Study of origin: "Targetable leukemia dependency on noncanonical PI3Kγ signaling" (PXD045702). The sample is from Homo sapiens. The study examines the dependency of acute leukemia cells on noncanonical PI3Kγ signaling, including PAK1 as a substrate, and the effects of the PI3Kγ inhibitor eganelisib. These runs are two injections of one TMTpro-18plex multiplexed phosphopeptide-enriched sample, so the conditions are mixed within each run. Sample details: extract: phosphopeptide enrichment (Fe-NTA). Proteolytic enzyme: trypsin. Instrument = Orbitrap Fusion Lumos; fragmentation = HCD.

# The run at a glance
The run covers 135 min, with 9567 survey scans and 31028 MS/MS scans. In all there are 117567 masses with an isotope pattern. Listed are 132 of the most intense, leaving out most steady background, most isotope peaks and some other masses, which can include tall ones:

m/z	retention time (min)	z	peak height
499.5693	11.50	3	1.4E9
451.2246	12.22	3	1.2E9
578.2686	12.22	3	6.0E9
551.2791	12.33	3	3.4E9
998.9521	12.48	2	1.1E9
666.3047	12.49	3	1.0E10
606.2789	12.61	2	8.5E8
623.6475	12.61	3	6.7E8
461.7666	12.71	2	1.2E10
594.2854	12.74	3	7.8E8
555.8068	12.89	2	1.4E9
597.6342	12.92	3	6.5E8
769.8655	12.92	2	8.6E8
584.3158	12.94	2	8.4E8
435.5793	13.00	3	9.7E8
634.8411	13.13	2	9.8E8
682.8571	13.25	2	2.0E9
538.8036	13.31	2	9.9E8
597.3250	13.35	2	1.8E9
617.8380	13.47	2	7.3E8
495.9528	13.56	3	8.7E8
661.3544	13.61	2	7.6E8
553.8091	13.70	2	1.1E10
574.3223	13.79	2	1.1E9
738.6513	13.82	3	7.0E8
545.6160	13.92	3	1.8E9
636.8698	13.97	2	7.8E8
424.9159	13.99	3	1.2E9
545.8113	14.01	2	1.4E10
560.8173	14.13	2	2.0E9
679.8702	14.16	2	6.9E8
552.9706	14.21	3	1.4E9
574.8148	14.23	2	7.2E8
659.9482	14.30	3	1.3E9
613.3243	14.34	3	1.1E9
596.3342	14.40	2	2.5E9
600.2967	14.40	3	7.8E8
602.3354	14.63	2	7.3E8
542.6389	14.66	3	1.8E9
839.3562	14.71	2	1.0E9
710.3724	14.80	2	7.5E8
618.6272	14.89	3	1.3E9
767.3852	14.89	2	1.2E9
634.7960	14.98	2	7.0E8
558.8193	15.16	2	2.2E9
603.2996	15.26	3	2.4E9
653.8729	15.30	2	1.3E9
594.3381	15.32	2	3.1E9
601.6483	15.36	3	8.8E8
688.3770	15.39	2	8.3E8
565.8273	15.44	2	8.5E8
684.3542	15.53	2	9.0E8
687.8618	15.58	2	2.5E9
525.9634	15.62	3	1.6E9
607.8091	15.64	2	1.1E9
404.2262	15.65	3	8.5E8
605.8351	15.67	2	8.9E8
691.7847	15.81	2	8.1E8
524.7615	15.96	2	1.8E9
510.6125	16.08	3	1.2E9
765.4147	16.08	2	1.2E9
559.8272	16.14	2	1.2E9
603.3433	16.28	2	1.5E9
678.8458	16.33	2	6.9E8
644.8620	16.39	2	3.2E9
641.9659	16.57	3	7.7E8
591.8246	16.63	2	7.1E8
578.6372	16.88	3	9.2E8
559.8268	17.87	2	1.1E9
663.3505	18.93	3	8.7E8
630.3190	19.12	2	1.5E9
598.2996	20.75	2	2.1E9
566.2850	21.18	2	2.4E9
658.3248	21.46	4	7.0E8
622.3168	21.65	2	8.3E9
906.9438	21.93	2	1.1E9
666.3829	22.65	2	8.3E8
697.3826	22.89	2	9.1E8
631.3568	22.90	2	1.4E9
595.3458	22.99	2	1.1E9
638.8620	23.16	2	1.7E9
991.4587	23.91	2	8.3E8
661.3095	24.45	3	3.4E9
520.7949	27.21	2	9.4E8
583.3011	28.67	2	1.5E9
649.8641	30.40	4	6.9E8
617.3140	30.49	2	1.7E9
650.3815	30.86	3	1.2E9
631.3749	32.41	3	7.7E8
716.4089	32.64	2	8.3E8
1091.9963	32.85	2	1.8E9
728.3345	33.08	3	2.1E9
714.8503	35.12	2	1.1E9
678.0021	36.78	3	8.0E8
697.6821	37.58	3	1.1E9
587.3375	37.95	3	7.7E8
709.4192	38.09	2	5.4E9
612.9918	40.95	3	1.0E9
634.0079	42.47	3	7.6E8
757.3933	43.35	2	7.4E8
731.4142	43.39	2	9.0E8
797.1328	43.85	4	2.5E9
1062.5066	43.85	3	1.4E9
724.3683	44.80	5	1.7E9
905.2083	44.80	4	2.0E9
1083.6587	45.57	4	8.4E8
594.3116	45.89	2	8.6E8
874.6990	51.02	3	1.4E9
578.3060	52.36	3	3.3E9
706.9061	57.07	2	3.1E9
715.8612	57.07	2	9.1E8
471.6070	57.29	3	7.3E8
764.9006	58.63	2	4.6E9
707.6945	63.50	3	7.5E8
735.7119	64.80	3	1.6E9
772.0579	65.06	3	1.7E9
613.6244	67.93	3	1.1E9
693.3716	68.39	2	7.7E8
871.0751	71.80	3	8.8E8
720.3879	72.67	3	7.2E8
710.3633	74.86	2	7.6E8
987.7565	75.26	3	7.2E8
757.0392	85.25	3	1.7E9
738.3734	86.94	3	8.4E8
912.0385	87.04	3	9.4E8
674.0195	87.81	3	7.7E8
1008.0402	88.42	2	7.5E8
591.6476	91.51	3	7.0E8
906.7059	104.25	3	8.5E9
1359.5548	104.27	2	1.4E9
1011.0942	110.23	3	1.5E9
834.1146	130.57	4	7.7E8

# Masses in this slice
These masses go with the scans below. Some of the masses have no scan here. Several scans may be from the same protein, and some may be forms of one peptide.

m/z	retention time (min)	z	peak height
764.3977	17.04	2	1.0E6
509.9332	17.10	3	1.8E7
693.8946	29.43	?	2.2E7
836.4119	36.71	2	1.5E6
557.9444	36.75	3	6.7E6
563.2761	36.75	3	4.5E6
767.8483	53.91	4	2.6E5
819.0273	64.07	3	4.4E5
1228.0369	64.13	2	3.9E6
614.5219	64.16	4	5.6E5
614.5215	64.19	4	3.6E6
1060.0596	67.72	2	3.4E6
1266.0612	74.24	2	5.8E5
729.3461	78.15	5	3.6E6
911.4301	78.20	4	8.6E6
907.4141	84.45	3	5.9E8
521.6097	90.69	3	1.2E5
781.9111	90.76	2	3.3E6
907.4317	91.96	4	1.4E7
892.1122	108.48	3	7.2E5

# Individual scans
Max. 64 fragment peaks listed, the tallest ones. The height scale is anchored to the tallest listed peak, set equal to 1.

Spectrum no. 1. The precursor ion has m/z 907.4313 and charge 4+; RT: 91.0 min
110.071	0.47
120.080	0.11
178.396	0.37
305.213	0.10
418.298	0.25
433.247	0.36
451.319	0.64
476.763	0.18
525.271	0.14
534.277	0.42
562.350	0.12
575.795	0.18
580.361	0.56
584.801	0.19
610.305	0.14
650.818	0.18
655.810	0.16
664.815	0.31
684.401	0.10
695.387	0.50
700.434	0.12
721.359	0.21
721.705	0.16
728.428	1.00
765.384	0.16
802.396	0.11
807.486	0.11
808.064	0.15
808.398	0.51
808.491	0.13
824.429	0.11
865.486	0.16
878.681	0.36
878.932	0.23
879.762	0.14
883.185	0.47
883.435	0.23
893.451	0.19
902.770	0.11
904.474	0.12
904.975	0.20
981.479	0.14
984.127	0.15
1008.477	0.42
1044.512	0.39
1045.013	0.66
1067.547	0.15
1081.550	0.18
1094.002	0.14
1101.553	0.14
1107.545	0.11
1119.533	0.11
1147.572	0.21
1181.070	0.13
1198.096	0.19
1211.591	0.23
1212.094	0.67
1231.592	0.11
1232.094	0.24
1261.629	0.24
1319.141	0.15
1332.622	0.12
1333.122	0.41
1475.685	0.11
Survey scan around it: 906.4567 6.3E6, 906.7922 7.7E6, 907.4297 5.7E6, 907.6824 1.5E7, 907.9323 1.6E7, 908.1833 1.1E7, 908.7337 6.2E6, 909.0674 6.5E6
Shortlist:
1) [TMTpro]-LYFHSDTC[Carbamidomethyl]LPLRPQEMEVDS[Phospho]EDEK[TMTpro]	0.99
Fragment ions: 451.319 -> y1, 580.361 -> y2, 695.387 -> y3, 824.429 -> y4, 418.298 -> b1, 728.428 -> b3, 865.486 -> b4, 433.247 -> b4²⁺, 476.763 -> b5²⁺, 1067.547 -> b6, 534.277 -> b6²⁺, 584.801 -> b7²⁺, 664.815 -> b8²⁺, 721.359 -> b9²⁺, 904.474 -> b12²⁺, 1081.550 -> b15²⁺, 1211.591 -> b17²⁺, 808.064 -> b17³⁺, 562.350 -> y2-H2O, 893.451 -> y5-H3PO4, 1008.477 -> y6-H3PO4, 1107.545 -> y7-H3PO4, 1044.512 -> y15-H3PO4²⁺, 1181.070 -> y17-H3PO4²⁺, 1231.592 -> y18-H3PO4²⁺, 1332.622 -> y20-H3PO4²⁺, 525.271 -> b6-H2O²⁺, 575.795 -> b7-H2O²⁺, 655.810 -> b8-H2O²⁺, 700.434 -> a3, 110.071 -> imm. H, 120.080 -> imm. F, 305.213 -> cleaved tag, 904.975 -> b12²⁺ M+1, 1045.013 -> y15-H3PO4²⁺ M+1, 1232.094 -> y18-H3PO4²⁺ M+1

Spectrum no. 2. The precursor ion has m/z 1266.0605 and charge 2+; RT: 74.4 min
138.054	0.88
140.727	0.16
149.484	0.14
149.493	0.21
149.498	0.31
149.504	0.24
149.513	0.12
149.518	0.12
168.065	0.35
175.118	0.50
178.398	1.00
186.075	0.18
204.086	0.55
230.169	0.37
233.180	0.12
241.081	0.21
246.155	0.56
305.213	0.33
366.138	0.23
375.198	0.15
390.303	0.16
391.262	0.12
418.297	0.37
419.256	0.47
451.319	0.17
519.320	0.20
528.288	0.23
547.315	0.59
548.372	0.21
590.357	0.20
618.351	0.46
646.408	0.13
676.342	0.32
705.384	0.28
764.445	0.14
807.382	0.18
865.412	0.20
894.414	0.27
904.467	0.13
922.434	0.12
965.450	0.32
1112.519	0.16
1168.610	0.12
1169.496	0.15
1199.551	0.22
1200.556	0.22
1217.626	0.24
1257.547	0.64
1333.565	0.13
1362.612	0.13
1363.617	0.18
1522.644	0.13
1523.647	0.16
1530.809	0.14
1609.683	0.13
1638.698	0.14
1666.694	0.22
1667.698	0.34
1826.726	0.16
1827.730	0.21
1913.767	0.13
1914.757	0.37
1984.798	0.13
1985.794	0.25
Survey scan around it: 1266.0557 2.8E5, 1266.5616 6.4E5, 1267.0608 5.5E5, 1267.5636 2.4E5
Shortlist:
1) [TMTpro]-NQASC[Carbamidomethyl]GSC[Carbamidomethyl]YSFASMGMLEAR	0.99
Fragment ions: 175.118 -> y1, 246.155 -> y2, 375.198 -> y3, 676.342 -> y6, 807.382 -> y7, 894.414 -> y8, 965.450 -> y9, 1112.519 -> y10, 1199.551 -> y11, 1362.612 -> y12, 1522.644 -> y13, 1609.683 -> y14, 1666.694 -> y15, 1826.726 -> y16, 1913.767 -> y17, 1984.798 -> y18, 419.256 -> b1, 547.315 -> b2, 618.351 -> b3, 705.384 -> b4, 865.412 -> b5, 922.434 -> b6, 1169.496 -> b8, 391.262 -> a1, 519.320 -> a2, 590.357 -> a3, 1257.547 -> precursor-NH3²⁺, 305.213 -> cleaved tag, 1200.556 -> y11 M+1, 1363.617 -> y12 M+1, 1523.647 -> y13 M+1, 1667.698 -> y15 M+1, 1827.730 -> y16 M+1, 1985.794 -> y18 M+1

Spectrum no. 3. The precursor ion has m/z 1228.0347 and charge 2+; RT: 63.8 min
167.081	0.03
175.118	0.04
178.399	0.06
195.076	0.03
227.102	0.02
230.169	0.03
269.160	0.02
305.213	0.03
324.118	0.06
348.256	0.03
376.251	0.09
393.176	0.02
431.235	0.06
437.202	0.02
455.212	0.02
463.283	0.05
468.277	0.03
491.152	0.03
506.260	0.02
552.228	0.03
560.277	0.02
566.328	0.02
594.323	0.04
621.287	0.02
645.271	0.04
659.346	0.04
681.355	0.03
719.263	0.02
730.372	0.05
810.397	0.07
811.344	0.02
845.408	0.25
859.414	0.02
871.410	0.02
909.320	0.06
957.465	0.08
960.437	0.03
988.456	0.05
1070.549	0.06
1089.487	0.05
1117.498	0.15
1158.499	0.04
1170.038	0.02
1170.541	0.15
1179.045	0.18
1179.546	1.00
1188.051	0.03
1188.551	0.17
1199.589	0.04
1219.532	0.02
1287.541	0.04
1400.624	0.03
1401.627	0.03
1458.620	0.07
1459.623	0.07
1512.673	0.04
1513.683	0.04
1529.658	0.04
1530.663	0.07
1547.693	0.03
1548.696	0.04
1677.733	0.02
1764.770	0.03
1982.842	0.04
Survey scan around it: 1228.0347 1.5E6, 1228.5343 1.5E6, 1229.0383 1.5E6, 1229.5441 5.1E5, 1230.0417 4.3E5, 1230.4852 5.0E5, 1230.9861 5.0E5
Shortlist:
1) [TMTpro]-ASMSEFLES[Phospho]EDGEVEQQR	0.99
Fragment ions: 175.118 -> y1, 431.235 -> y3, 560.277 -> y4, 659.346 -> y5, 845.408 -> y7, 960.437 -> y8, 1089.487 -> y9, 376.251 -> b1, 463.283 -> b2, 594.323 -> b3, 681.355 -> b4, 810.397 -> b5, 957.465 -> b6, 1070.549 -> b7, 1199.589 -> b8, 1158.499 -> y10-H3PO4, 1287.541 -> y11-H3PO4, 1400.624 -> y12-H3PO4, 1547.693 -> y13-H3PO4, 1512.673 -> b11-H3PO4, 348.256 -> a1, 566.328 -> a3, 1179.045 -> precursor-H3PO4²⁺, 305.213 -> cleaved tag, 1401.627 -> y12-H3PO4 M+1, 1513.683 -> b11-H3PO4 M+1, 1548.696 -> y13-H3PO4 M+1

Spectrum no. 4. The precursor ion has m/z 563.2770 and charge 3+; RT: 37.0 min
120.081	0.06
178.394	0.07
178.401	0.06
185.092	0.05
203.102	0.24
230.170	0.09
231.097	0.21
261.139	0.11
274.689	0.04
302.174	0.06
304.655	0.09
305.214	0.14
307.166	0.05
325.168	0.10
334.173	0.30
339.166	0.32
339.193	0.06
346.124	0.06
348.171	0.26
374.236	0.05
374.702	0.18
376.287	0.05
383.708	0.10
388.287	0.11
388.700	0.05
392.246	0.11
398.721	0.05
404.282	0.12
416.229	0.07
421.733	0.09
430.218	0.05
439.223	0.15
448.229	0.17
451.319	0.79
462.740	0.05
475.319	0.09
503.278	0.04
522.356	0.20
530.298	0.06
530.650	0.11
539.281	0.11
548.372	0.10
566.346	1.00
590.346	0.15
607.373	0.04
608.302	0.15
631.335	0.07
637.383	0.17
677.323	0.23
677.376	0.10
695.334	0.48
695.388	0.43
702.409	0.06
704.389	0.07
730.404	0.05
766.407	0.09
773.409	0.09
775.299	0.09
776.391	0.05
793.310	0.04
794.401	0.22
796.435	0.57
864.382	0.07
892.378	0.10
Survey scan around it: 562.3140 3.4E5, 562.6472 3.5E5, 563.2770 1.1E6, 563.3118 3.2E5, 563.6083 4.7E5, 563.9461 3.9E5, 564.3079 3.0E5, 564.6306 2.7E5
Shortlist:
1) [TMTpro]-SM[Oxidation]S[Phospho]SVTEDK[TMTpro]	0.85
2) [TMTpro]-S[Phospho]M[Oxidation]SSVTEDK[TMTpro]	0.10
These differ only in where the modification sits.
Fragment ions for the first candidate: 451.319 -> y1, 566.346 -> y2, 695.388 -> y3, 796.435 -> y4, 398.721 -> y4²⁺, 392.246 -> b1, 539.281 -> b2, 793.310 -> b4, 892.378 -> b5, 677.376 -> y3-H2O, 339.193 -> y3-H2O²⁺, 608.302 -> b3-H3PO4, 695.334 -> b4-H3PO4, 775.299 -> b4-H2O, 794.401 -> b5-H3PO4, 864.382 -> a5, 203.102 -> int(TE-CO), 231.097 -> int(TE), 346.124 -> int(TED), 305.214 -> cleaved tag

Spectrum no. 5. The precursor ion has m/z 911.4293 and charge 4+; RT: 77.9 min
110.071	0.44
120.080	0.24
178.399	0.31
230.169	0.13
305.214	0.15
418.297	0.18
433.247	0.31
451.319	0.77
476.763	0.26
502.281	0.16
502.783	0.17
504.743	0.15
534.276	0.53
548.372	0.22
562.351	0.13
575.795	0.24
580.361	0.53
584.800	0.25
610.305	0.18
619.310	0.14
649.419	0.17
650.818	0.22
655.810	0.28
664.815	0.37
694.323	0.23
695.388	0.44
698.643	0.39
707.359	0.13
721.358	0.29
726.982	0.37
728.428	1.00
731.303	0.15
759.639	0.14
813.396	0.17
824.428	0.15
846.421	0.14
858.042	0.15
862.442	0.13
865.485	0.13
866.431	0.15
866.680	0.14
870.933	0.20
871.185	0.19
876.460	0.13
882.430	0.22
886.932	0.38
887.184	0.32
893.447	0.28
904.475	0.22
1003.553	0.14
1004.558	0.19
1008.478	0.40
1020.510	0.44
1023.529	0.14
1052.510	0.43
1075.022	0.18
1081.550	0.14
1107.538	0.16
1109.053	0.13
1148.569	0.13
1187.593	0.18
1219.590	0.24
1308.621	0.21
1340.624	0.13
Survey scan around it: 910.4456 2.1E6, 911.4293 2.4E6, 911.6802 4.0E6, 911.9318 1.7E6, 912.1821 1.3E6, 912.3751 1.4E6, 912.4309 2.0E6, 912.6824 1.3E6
Relative to scan 1, this peptide measures about 15.99 Da heavier. Recurring here: scan 1's b8²⁺, b9²⁺, b12²⁺, b15²⁺, y1, y2, y3 and y4. Moved by the same mass, divided by the ion's charge: that scan's b17²⁺ to 1219.590, b17³⁺ to 813.396.
Shortlist:
1) [TMTpro]-LYFHSDTC[Carbamidomethyl]LPLRPQEM[Oxidation]EVDS[Phospho]EDEK[TMTpro]	0.99
Fragment ions: 451.319 -> y1, 580.361 -> y2, 695.388 -> y3, 824.428 -> y4, 418.297 -> b1, 728.428 -> b3, 865.485 -> b4, 433.247 -> b4²⁺, 476.763 -> b5²⁺, 534.276 -> b6²⁺, 584.800 -> b7²⁺, 664.815 -> b8²⁺, 721.358 -> b9²⁺, 904.475 -> b12²⁺, 1081.550 -> b15²⁺, 1219.590 -> b17²⁺, 813.396 -> b17³⁺, 846.421 -> b18³⁺, 562.351 -> y2-H2O, 893.447 -> y5-H3PO4, 1008.478 -> y6-H3PO4, 504.743 -> y6-H3PO4²⁺, 1107.538 -> y7-H3PO4, 1052.510 -> y15-H3PO4²⁺, 1109.053 -> y16-H3PO4²⁺, 1340.624 -> y20-H3PO4²⁺, 575.795 -> b7-H2O²⁺, 655.810 -> b8-H2O²⁺, 886.932 -> precursor-H3PO4⁴⁺, 110.071 -> imm. H, 120.080 -> imm. F, 305.214 -> cleaved tag, 887.184 -> precursor-H3PO4⁴⁺ M+1

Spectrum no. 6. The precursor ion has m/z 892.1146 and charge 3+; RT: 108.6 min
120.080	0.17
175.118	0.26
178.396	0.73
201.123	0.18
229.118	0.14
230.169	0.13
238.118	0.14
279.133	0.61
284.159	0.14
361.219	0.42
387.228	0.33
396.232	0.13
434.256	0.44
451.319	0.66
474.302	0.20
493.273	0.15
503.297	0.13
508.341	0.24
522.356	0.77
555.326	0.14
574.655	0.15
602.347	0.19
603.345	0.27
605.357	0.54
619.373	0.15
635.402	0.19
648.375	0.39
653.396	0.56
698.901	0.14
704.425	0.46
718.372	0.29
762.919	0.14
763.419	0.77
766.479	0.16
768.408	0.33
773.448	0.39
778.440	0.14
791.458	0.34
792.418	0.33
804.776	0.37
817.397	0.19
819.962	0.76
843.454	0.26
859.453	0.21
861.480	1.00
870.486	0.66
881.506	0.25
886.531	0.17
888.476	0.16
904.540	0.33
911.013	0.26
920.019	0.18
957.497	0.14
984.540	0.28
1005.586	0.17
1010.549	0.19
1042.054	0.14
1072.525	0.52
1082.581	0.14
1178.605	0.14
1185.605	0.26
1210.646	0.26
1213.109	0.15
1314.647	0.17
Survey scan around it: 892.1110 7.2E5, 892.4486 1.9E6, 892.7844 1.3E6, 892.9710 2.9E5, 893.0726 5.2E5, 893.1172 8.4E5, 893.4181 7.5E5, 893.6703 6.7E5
Shortlist:
1) [TMTpro]-SVNVSLTQEELDS[Phospho]GLDELSVR	0.90
Fragment ions: 175.118 -> y1, 361.219 -> y3, 474.302 -> y4, 603.345 -> y5, 718.372 -> y6, 888.476 -> y8, 605.357 -> b3, 704.425 -> b4, 791.458 -> b5, 904.540 -> b6, 1005.586 -> b7, 957.497 -> y9-H3PO4, 1072.525 -> y10-H3PO4, 1185.605 -> y11-H3PO4, 1314.647 -> y12-H3PO4, 773.448 -> b5-H2O, 886.531 -> b6-H2O, 859.453 -> precursor-H3PO4³⁺

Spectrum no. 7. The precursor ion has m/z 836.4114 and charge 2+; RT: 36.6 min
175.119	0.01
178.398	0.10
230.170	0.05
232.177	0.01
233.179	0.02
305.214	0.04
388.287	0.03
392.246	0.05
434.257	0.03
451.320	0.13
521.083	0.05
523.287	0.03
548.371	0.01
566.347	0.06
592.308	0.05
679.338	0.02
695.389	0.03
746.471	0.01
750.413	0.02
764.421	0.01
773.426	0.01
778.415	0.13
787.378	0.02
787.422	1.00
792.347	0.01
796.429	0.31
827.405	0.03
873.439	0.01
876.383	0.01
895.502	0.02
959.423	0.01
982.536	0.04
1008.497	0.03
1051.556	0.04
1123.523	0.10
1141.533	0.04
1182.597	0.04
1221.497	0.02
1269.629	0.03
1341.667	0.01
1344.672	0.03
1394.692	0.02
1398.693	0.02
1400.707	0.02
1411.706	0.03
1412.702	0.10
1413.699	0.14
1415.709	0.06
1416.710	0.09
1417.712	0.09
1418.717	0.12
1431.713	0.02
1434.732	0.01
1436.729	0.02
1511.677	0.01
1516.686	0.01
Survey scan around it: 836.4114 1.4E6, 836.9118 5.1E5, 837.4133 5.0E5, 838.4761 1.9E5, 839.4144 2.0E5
Compared with scan 4, this peptide measures about 16.00 Da lighter. Recurring here: that scan's b1, y1, y2, y3 and y4. Moved by the same mass: scan 4's b2 to 523.287, b5 to 876.383.
Shortlist:
1) [TMTpro]-SMS[Phospho]SVTEDK[TMTpro]	0.98
Fragment ions: 451.320 -> y1, 566.347 -> y2, 695.389 -> y3, 796.429 -> y4, 895.502 -> y5, 982.536 -> y6, 392.246 -> b1, 523.287 -> b2, 876.383 -> b5, 1221.497 -> b8, 1051.556 -> y7-H3PO4, 1182.597 -> y8-H3PO4, 592.308 -> b3-H3PO4, 679.338 -> b4-H3PO4, 778.415 -> b5-H3PO4, 959.423 -> b6-H2O, 1008.497 -> b7-H3PO4, 1123.523 -> b8-H3PO4, 787.422 -> precursor-H3PO4²⁺, 827.405 -> precursor-H2O²⁺, 305.214 -> cleaved tag

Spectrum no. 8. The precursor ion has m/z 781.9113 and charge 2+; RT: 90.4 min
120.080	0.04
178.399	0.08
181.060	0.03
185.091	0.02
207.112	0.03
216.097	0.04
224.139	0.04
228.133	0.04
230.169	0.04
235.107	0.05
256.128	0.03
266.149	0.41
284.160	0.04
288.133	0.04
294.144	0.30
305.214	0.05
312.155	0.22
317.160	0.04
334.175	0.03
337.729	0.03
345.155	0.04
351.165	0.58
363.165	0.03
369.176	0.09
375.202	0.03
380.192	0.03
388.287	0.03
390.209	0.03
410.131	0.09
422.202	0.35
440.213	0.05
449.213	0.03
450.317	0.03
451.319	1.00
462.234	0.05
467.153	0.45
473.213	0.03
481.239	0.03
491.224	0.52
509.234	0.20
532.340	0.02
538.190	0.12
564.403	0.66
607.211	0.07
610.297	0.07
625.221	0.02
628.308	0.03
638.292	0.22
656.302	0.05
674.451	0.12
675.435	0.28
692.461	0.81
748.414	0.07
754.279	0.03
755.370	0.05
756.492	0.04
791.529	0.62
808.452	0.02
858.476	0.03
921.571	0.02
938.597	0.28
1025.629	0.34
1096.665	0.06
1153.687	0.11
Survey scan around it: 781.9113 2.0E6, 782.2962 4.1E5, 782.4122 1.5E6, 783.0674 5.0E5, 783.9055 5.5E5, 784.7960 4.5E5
Shortlist:
1) [Acetyl]-SS[Phospho]LGASFVQIK[TMTpro]	0.85
2) [Acetyl]-S[Phospho]SLGASFVQIK[TMTpro]	0.15
These differ only in where the modification sits.
Fragment ions for the first candidate: 451.319 -> y1, 564.403 -> y2, 692.461 -> y3, 791.529 -> y4, 938.597 -> y5, 1025.629 -> y6, 1096.665 -> y7, 1153.687 -> y8, 410.131 -> b3, 467.153 -> b4, 538.190 -> b5, 625.221 -> b6, 674.451 -> y3-H2O, 675.435 -> y3-NH3, 921.571 -> y5-NH3, 312.155 -> b3-H3PO4, 369.176 -> b4-H3PO4, 440.213 -> b5-H3PO4, 607.211 -> b6-H2O, 754.279 -> b7-H2O, 207.112 -> int(SF-CO), 216.097 -> int(GAS), 228.133 -> int(VQ), 235.107 -> int(SF), 334.175 -> int(SFV), 363.165 -> int(GASF), 375.202 -> int(FVQ), 462.234 -> int(SFVQ), 120.080 -> imm. F, 305.214 -> cleaved tag

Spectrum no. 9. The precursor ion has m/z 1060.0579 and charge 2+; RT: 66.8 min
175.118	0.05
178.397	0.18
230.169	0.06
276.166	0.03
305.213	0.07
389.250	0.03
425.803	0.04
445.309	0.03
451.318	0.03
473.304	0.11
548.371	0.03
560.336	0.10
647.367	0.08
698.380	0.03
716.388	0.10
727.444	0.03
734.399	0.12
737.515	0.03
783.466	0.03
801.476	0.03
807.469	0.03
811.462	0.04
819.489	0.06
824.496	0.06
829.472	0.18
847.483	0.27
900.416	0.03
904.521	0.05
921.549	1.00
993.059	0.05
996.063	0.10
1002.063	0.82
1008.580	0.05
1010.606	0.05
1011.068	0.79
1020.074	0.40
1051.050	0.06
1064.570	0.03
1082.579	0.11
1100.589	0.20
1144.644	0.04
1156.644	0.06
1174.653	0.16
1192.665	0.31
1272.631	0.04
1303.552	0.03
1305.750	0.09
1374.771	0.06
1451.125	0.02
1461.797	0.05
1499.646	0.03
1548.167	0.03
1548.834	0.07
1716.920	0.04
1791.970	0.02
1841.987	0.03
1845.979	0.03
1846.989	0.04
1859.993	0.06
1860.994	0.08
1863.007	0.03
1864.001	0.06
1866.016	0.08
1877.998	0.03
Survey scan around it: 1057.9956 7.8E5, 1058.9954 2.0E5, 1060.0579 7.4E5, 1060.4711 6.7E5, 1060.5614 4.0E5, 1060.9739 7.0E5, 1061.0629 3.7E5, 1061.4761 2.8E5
Shortlist:
1) [TMTpro]-PASSSLPS[Phospho]SPPPQLLTR	0.75
2) [TMTpro]-PASSSLPSS[Phospho]PPPQLLTR	0.20
These differ only in where the modification sits.
Fragment ions for the first candidate: 175.118 -> y1, 276.166 -> y2, 389.250 -> y3, 727.444 -> y6, 824.496 -> y7, 921.549 -> y8, 1008.580 -> y9, 1272.631 -> y11, 473.304 -> b2, 560.336 -> b3, 647.367 -> b4, 734.399 -> b5, 847.483 -> b6, 807.469 -> y7-NH3, 904.521 -> y8-NH3, 1174.653 -> y11-H3PO4, 1374.771 -> y13-H3PO4, 1461.797 -> y14-H3PO4, 1548.834 -> y15-H3PO4, 716.388 -> b5-H2O, 829.472 -> b6-H2O, 1100.589 -> b9-H3PO4, 445.309 -> a2, 819.489 -> a6, 1011.068 -> precursor-H3PO4²⁺, 1051.050 -> precursor-H2O²⁺, 305.213 -> cleaved tag

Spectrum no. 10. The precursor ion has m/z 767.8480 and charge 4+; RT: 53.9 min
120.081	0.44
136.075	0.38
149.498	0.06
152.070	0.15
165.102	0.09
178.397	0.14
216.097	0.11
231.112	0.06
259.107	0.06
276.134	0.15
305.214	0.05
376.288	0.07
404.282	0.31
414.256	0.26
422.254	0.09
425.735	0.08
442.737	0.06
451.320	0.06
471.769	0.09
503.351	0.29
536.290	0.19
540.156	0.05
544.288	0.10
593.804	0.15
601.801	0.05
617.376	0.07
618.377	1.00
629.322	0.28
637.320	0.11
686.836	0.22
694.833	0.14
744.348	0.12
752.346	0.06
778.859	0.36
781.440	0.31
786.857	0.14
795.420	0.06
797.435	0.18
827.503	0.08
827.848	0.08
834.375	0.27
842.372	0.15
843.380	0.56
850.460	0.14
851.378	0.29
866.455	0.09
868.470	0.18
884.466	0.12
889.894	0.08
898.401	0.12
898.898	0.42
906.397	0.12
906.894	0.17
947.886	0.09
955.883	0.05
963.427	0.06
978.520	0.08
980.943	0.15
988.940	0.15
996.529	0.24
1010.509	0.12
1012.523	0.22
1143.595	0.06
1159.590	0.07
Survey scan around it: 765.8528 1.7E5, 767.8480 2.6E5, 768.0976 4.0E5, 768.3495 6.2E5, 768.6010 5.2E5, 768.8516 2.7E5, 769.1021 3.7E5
Shortlist: unassigned

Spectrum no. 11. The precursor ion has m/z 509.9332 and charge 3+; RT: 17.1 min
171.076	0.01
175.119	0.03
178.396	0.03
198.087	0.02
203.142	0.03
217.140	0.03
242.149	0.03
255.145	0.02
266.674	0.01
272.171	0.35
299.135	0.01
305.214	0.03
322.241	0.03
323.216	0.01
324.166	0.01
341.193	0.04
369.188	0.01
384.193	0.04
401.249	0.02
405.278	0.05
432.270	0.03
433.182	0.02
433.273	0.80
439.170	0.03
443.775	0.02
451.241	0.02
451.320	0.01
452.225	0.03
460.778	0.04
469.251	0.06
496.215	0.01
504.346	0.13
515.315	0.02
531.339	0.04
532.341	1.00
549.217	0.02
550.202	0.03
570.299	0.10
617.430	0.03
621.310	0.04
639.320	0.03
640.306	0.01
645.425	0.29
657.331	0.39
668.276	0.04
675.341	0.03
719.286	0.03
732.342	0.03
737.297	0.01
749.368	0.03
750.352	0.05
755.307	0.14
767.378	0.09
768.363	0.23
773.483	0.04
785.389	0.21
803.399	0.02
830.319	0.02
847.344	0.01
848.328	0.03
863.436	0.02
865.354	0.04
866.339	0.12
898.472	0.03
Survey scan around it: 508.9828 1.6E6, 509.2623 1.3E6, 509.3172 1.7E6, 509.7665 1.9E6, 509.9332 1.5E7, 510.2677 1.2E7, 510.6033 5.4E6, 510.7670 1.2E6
Shortlist:
1) [TMTpro]-QVLQSTQS[Phospho]PR	0.99
Fragment ions: 175.119 -> y1, 272.171 -> y2, 439.170 -> y3, 668.276 -> y5, 755.307 -> y6, 433.273 -> b1, 532.341 -> b2, 645.425 -> b3, 773.483 -> b4, 255.145 -> y2-NH3, 341.193 -> y3-H3PO4, 469.251 -> y4-H3PO4, 549.217 -> y4-H2O, 550.202 -> y4-NH3, 570.299 -> y5-H3PO4, 657.331 -> y6-H3PO4, 737.297 -> y6-H2O, 785.389 -> y7-H3PO4, 865.354 -> y7-H2O, 866.339 -> y7-NH3, 433.182 -> y7-H2O²⁺, 898.472 -> y8-H3PO4, 515.315 -> b2-NH3, 405.278 -> a1, 504.346 -> a2, 617.430 -> a3, 242.149 -> int(LQ), 305.214 -> cleaved tag

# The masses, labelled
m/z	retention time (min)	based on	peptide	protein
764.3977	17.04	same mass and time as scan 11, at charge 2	[TMTpro]-QVLQSTQS[Phospho]PR	PALM2AKAP2
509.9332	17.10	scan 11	[TMTpro]-QVLQSTQS[Phospho]PR	PALM2AKAP2
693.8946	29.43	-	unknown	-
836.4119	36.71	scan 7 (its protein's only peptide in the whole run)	[TMTpro]-SMS[Phospho]SVTEDK[TMTpro]	KRIT1 (rests on one peptide)
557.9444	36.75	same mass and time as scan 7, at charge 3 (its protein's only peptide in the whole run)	[TMTpro]-SMS[Phospho]SVTEDK[TMTpro]	KRIT1 (rests on one peptide)
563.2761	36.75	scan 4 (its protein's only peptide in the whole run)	[TMTpro]-SM[Oxidation]S[Phospho]SVTEDK[TMTpro] (site uncertain)	KRIT1 (rests on one peptide)
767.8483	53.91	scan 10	unknown	-
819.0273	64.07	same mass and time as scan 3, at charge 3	[TMTpro]-ASMSEFLES[Phospho]EDGEVEQQR	SUZ12
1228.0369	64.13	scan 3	[TMTpro]-ASMSEFLES[Phospho]EDGEVEQQR	SUZ12
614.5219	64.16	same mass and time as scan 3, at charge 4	[TMTpro]-ASMSEFLES[Phospho]EDGEVEQQR	SUZ12
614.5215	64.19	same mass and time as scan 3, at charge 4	[TMTpro]-ASMSEFLES[Phospho]EDGEVEQQR	SUZ12
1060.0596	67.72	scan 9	[TMTpro]-PASSSLPS[Phospho]SPPPQLLTR (site uncertain)	NUP88
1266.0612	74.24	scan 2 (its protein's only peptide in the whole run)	[TMTpro]-NQASC[Carbamidomethyl]GSC[Carbamidomethyl]YSFASMGMLEAR	CTSC (rests on one peptide)
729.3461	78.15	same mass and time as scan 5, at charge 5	[TMTpro]-LYFHSDTC[Carbamidomethyl]LPLRPQEM[Oxidation]EVDS[Phospho]EDEK[TMTpro]	SUZ12
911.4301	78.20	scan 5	[TMTpro]-LYFHSDTC[Carbamidomethyl]LPLRPQEM[Oxidation]EVDS[Phospho]EDEK[TMTpro]	SUZ12
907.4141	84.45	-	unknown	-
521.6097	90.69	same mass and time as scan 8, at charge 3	[Acetyl]-SS[Phospho]LGASFVQIK[TMTpro] (site uncertain)	MAP3K20
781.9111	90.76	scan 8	[Acetyl]-SS[Phospho]LGASFVQIK[TMTpro] (site uncertain)	MAP3K20
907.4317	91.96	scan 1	[TMTpro]-LYFHSDTC[Carbamidomethyl]LPLRPQEMEVDS[Phospho]EDEK[TMTpro]	SUZ12
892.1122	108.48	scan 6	[TMTpro]-SVNVSLTQEELDS[Phospho]GLDELSVR	PALM2AKAP2

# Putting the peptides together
- Scans 1, 3 and 5: 2 peptides of Polycomb protein SUZ12 (SUZ12, Q15022). These scans cover residues 538-555 and 564-587 of its 739 residues.
- Scans 6 and 11: 2 peptides of PALM2-AKAP2 fusion protein (PALM2AKAP2, Q9Y2D5). These scans cover residues 692-712 and 972-981 of its 1103 residues.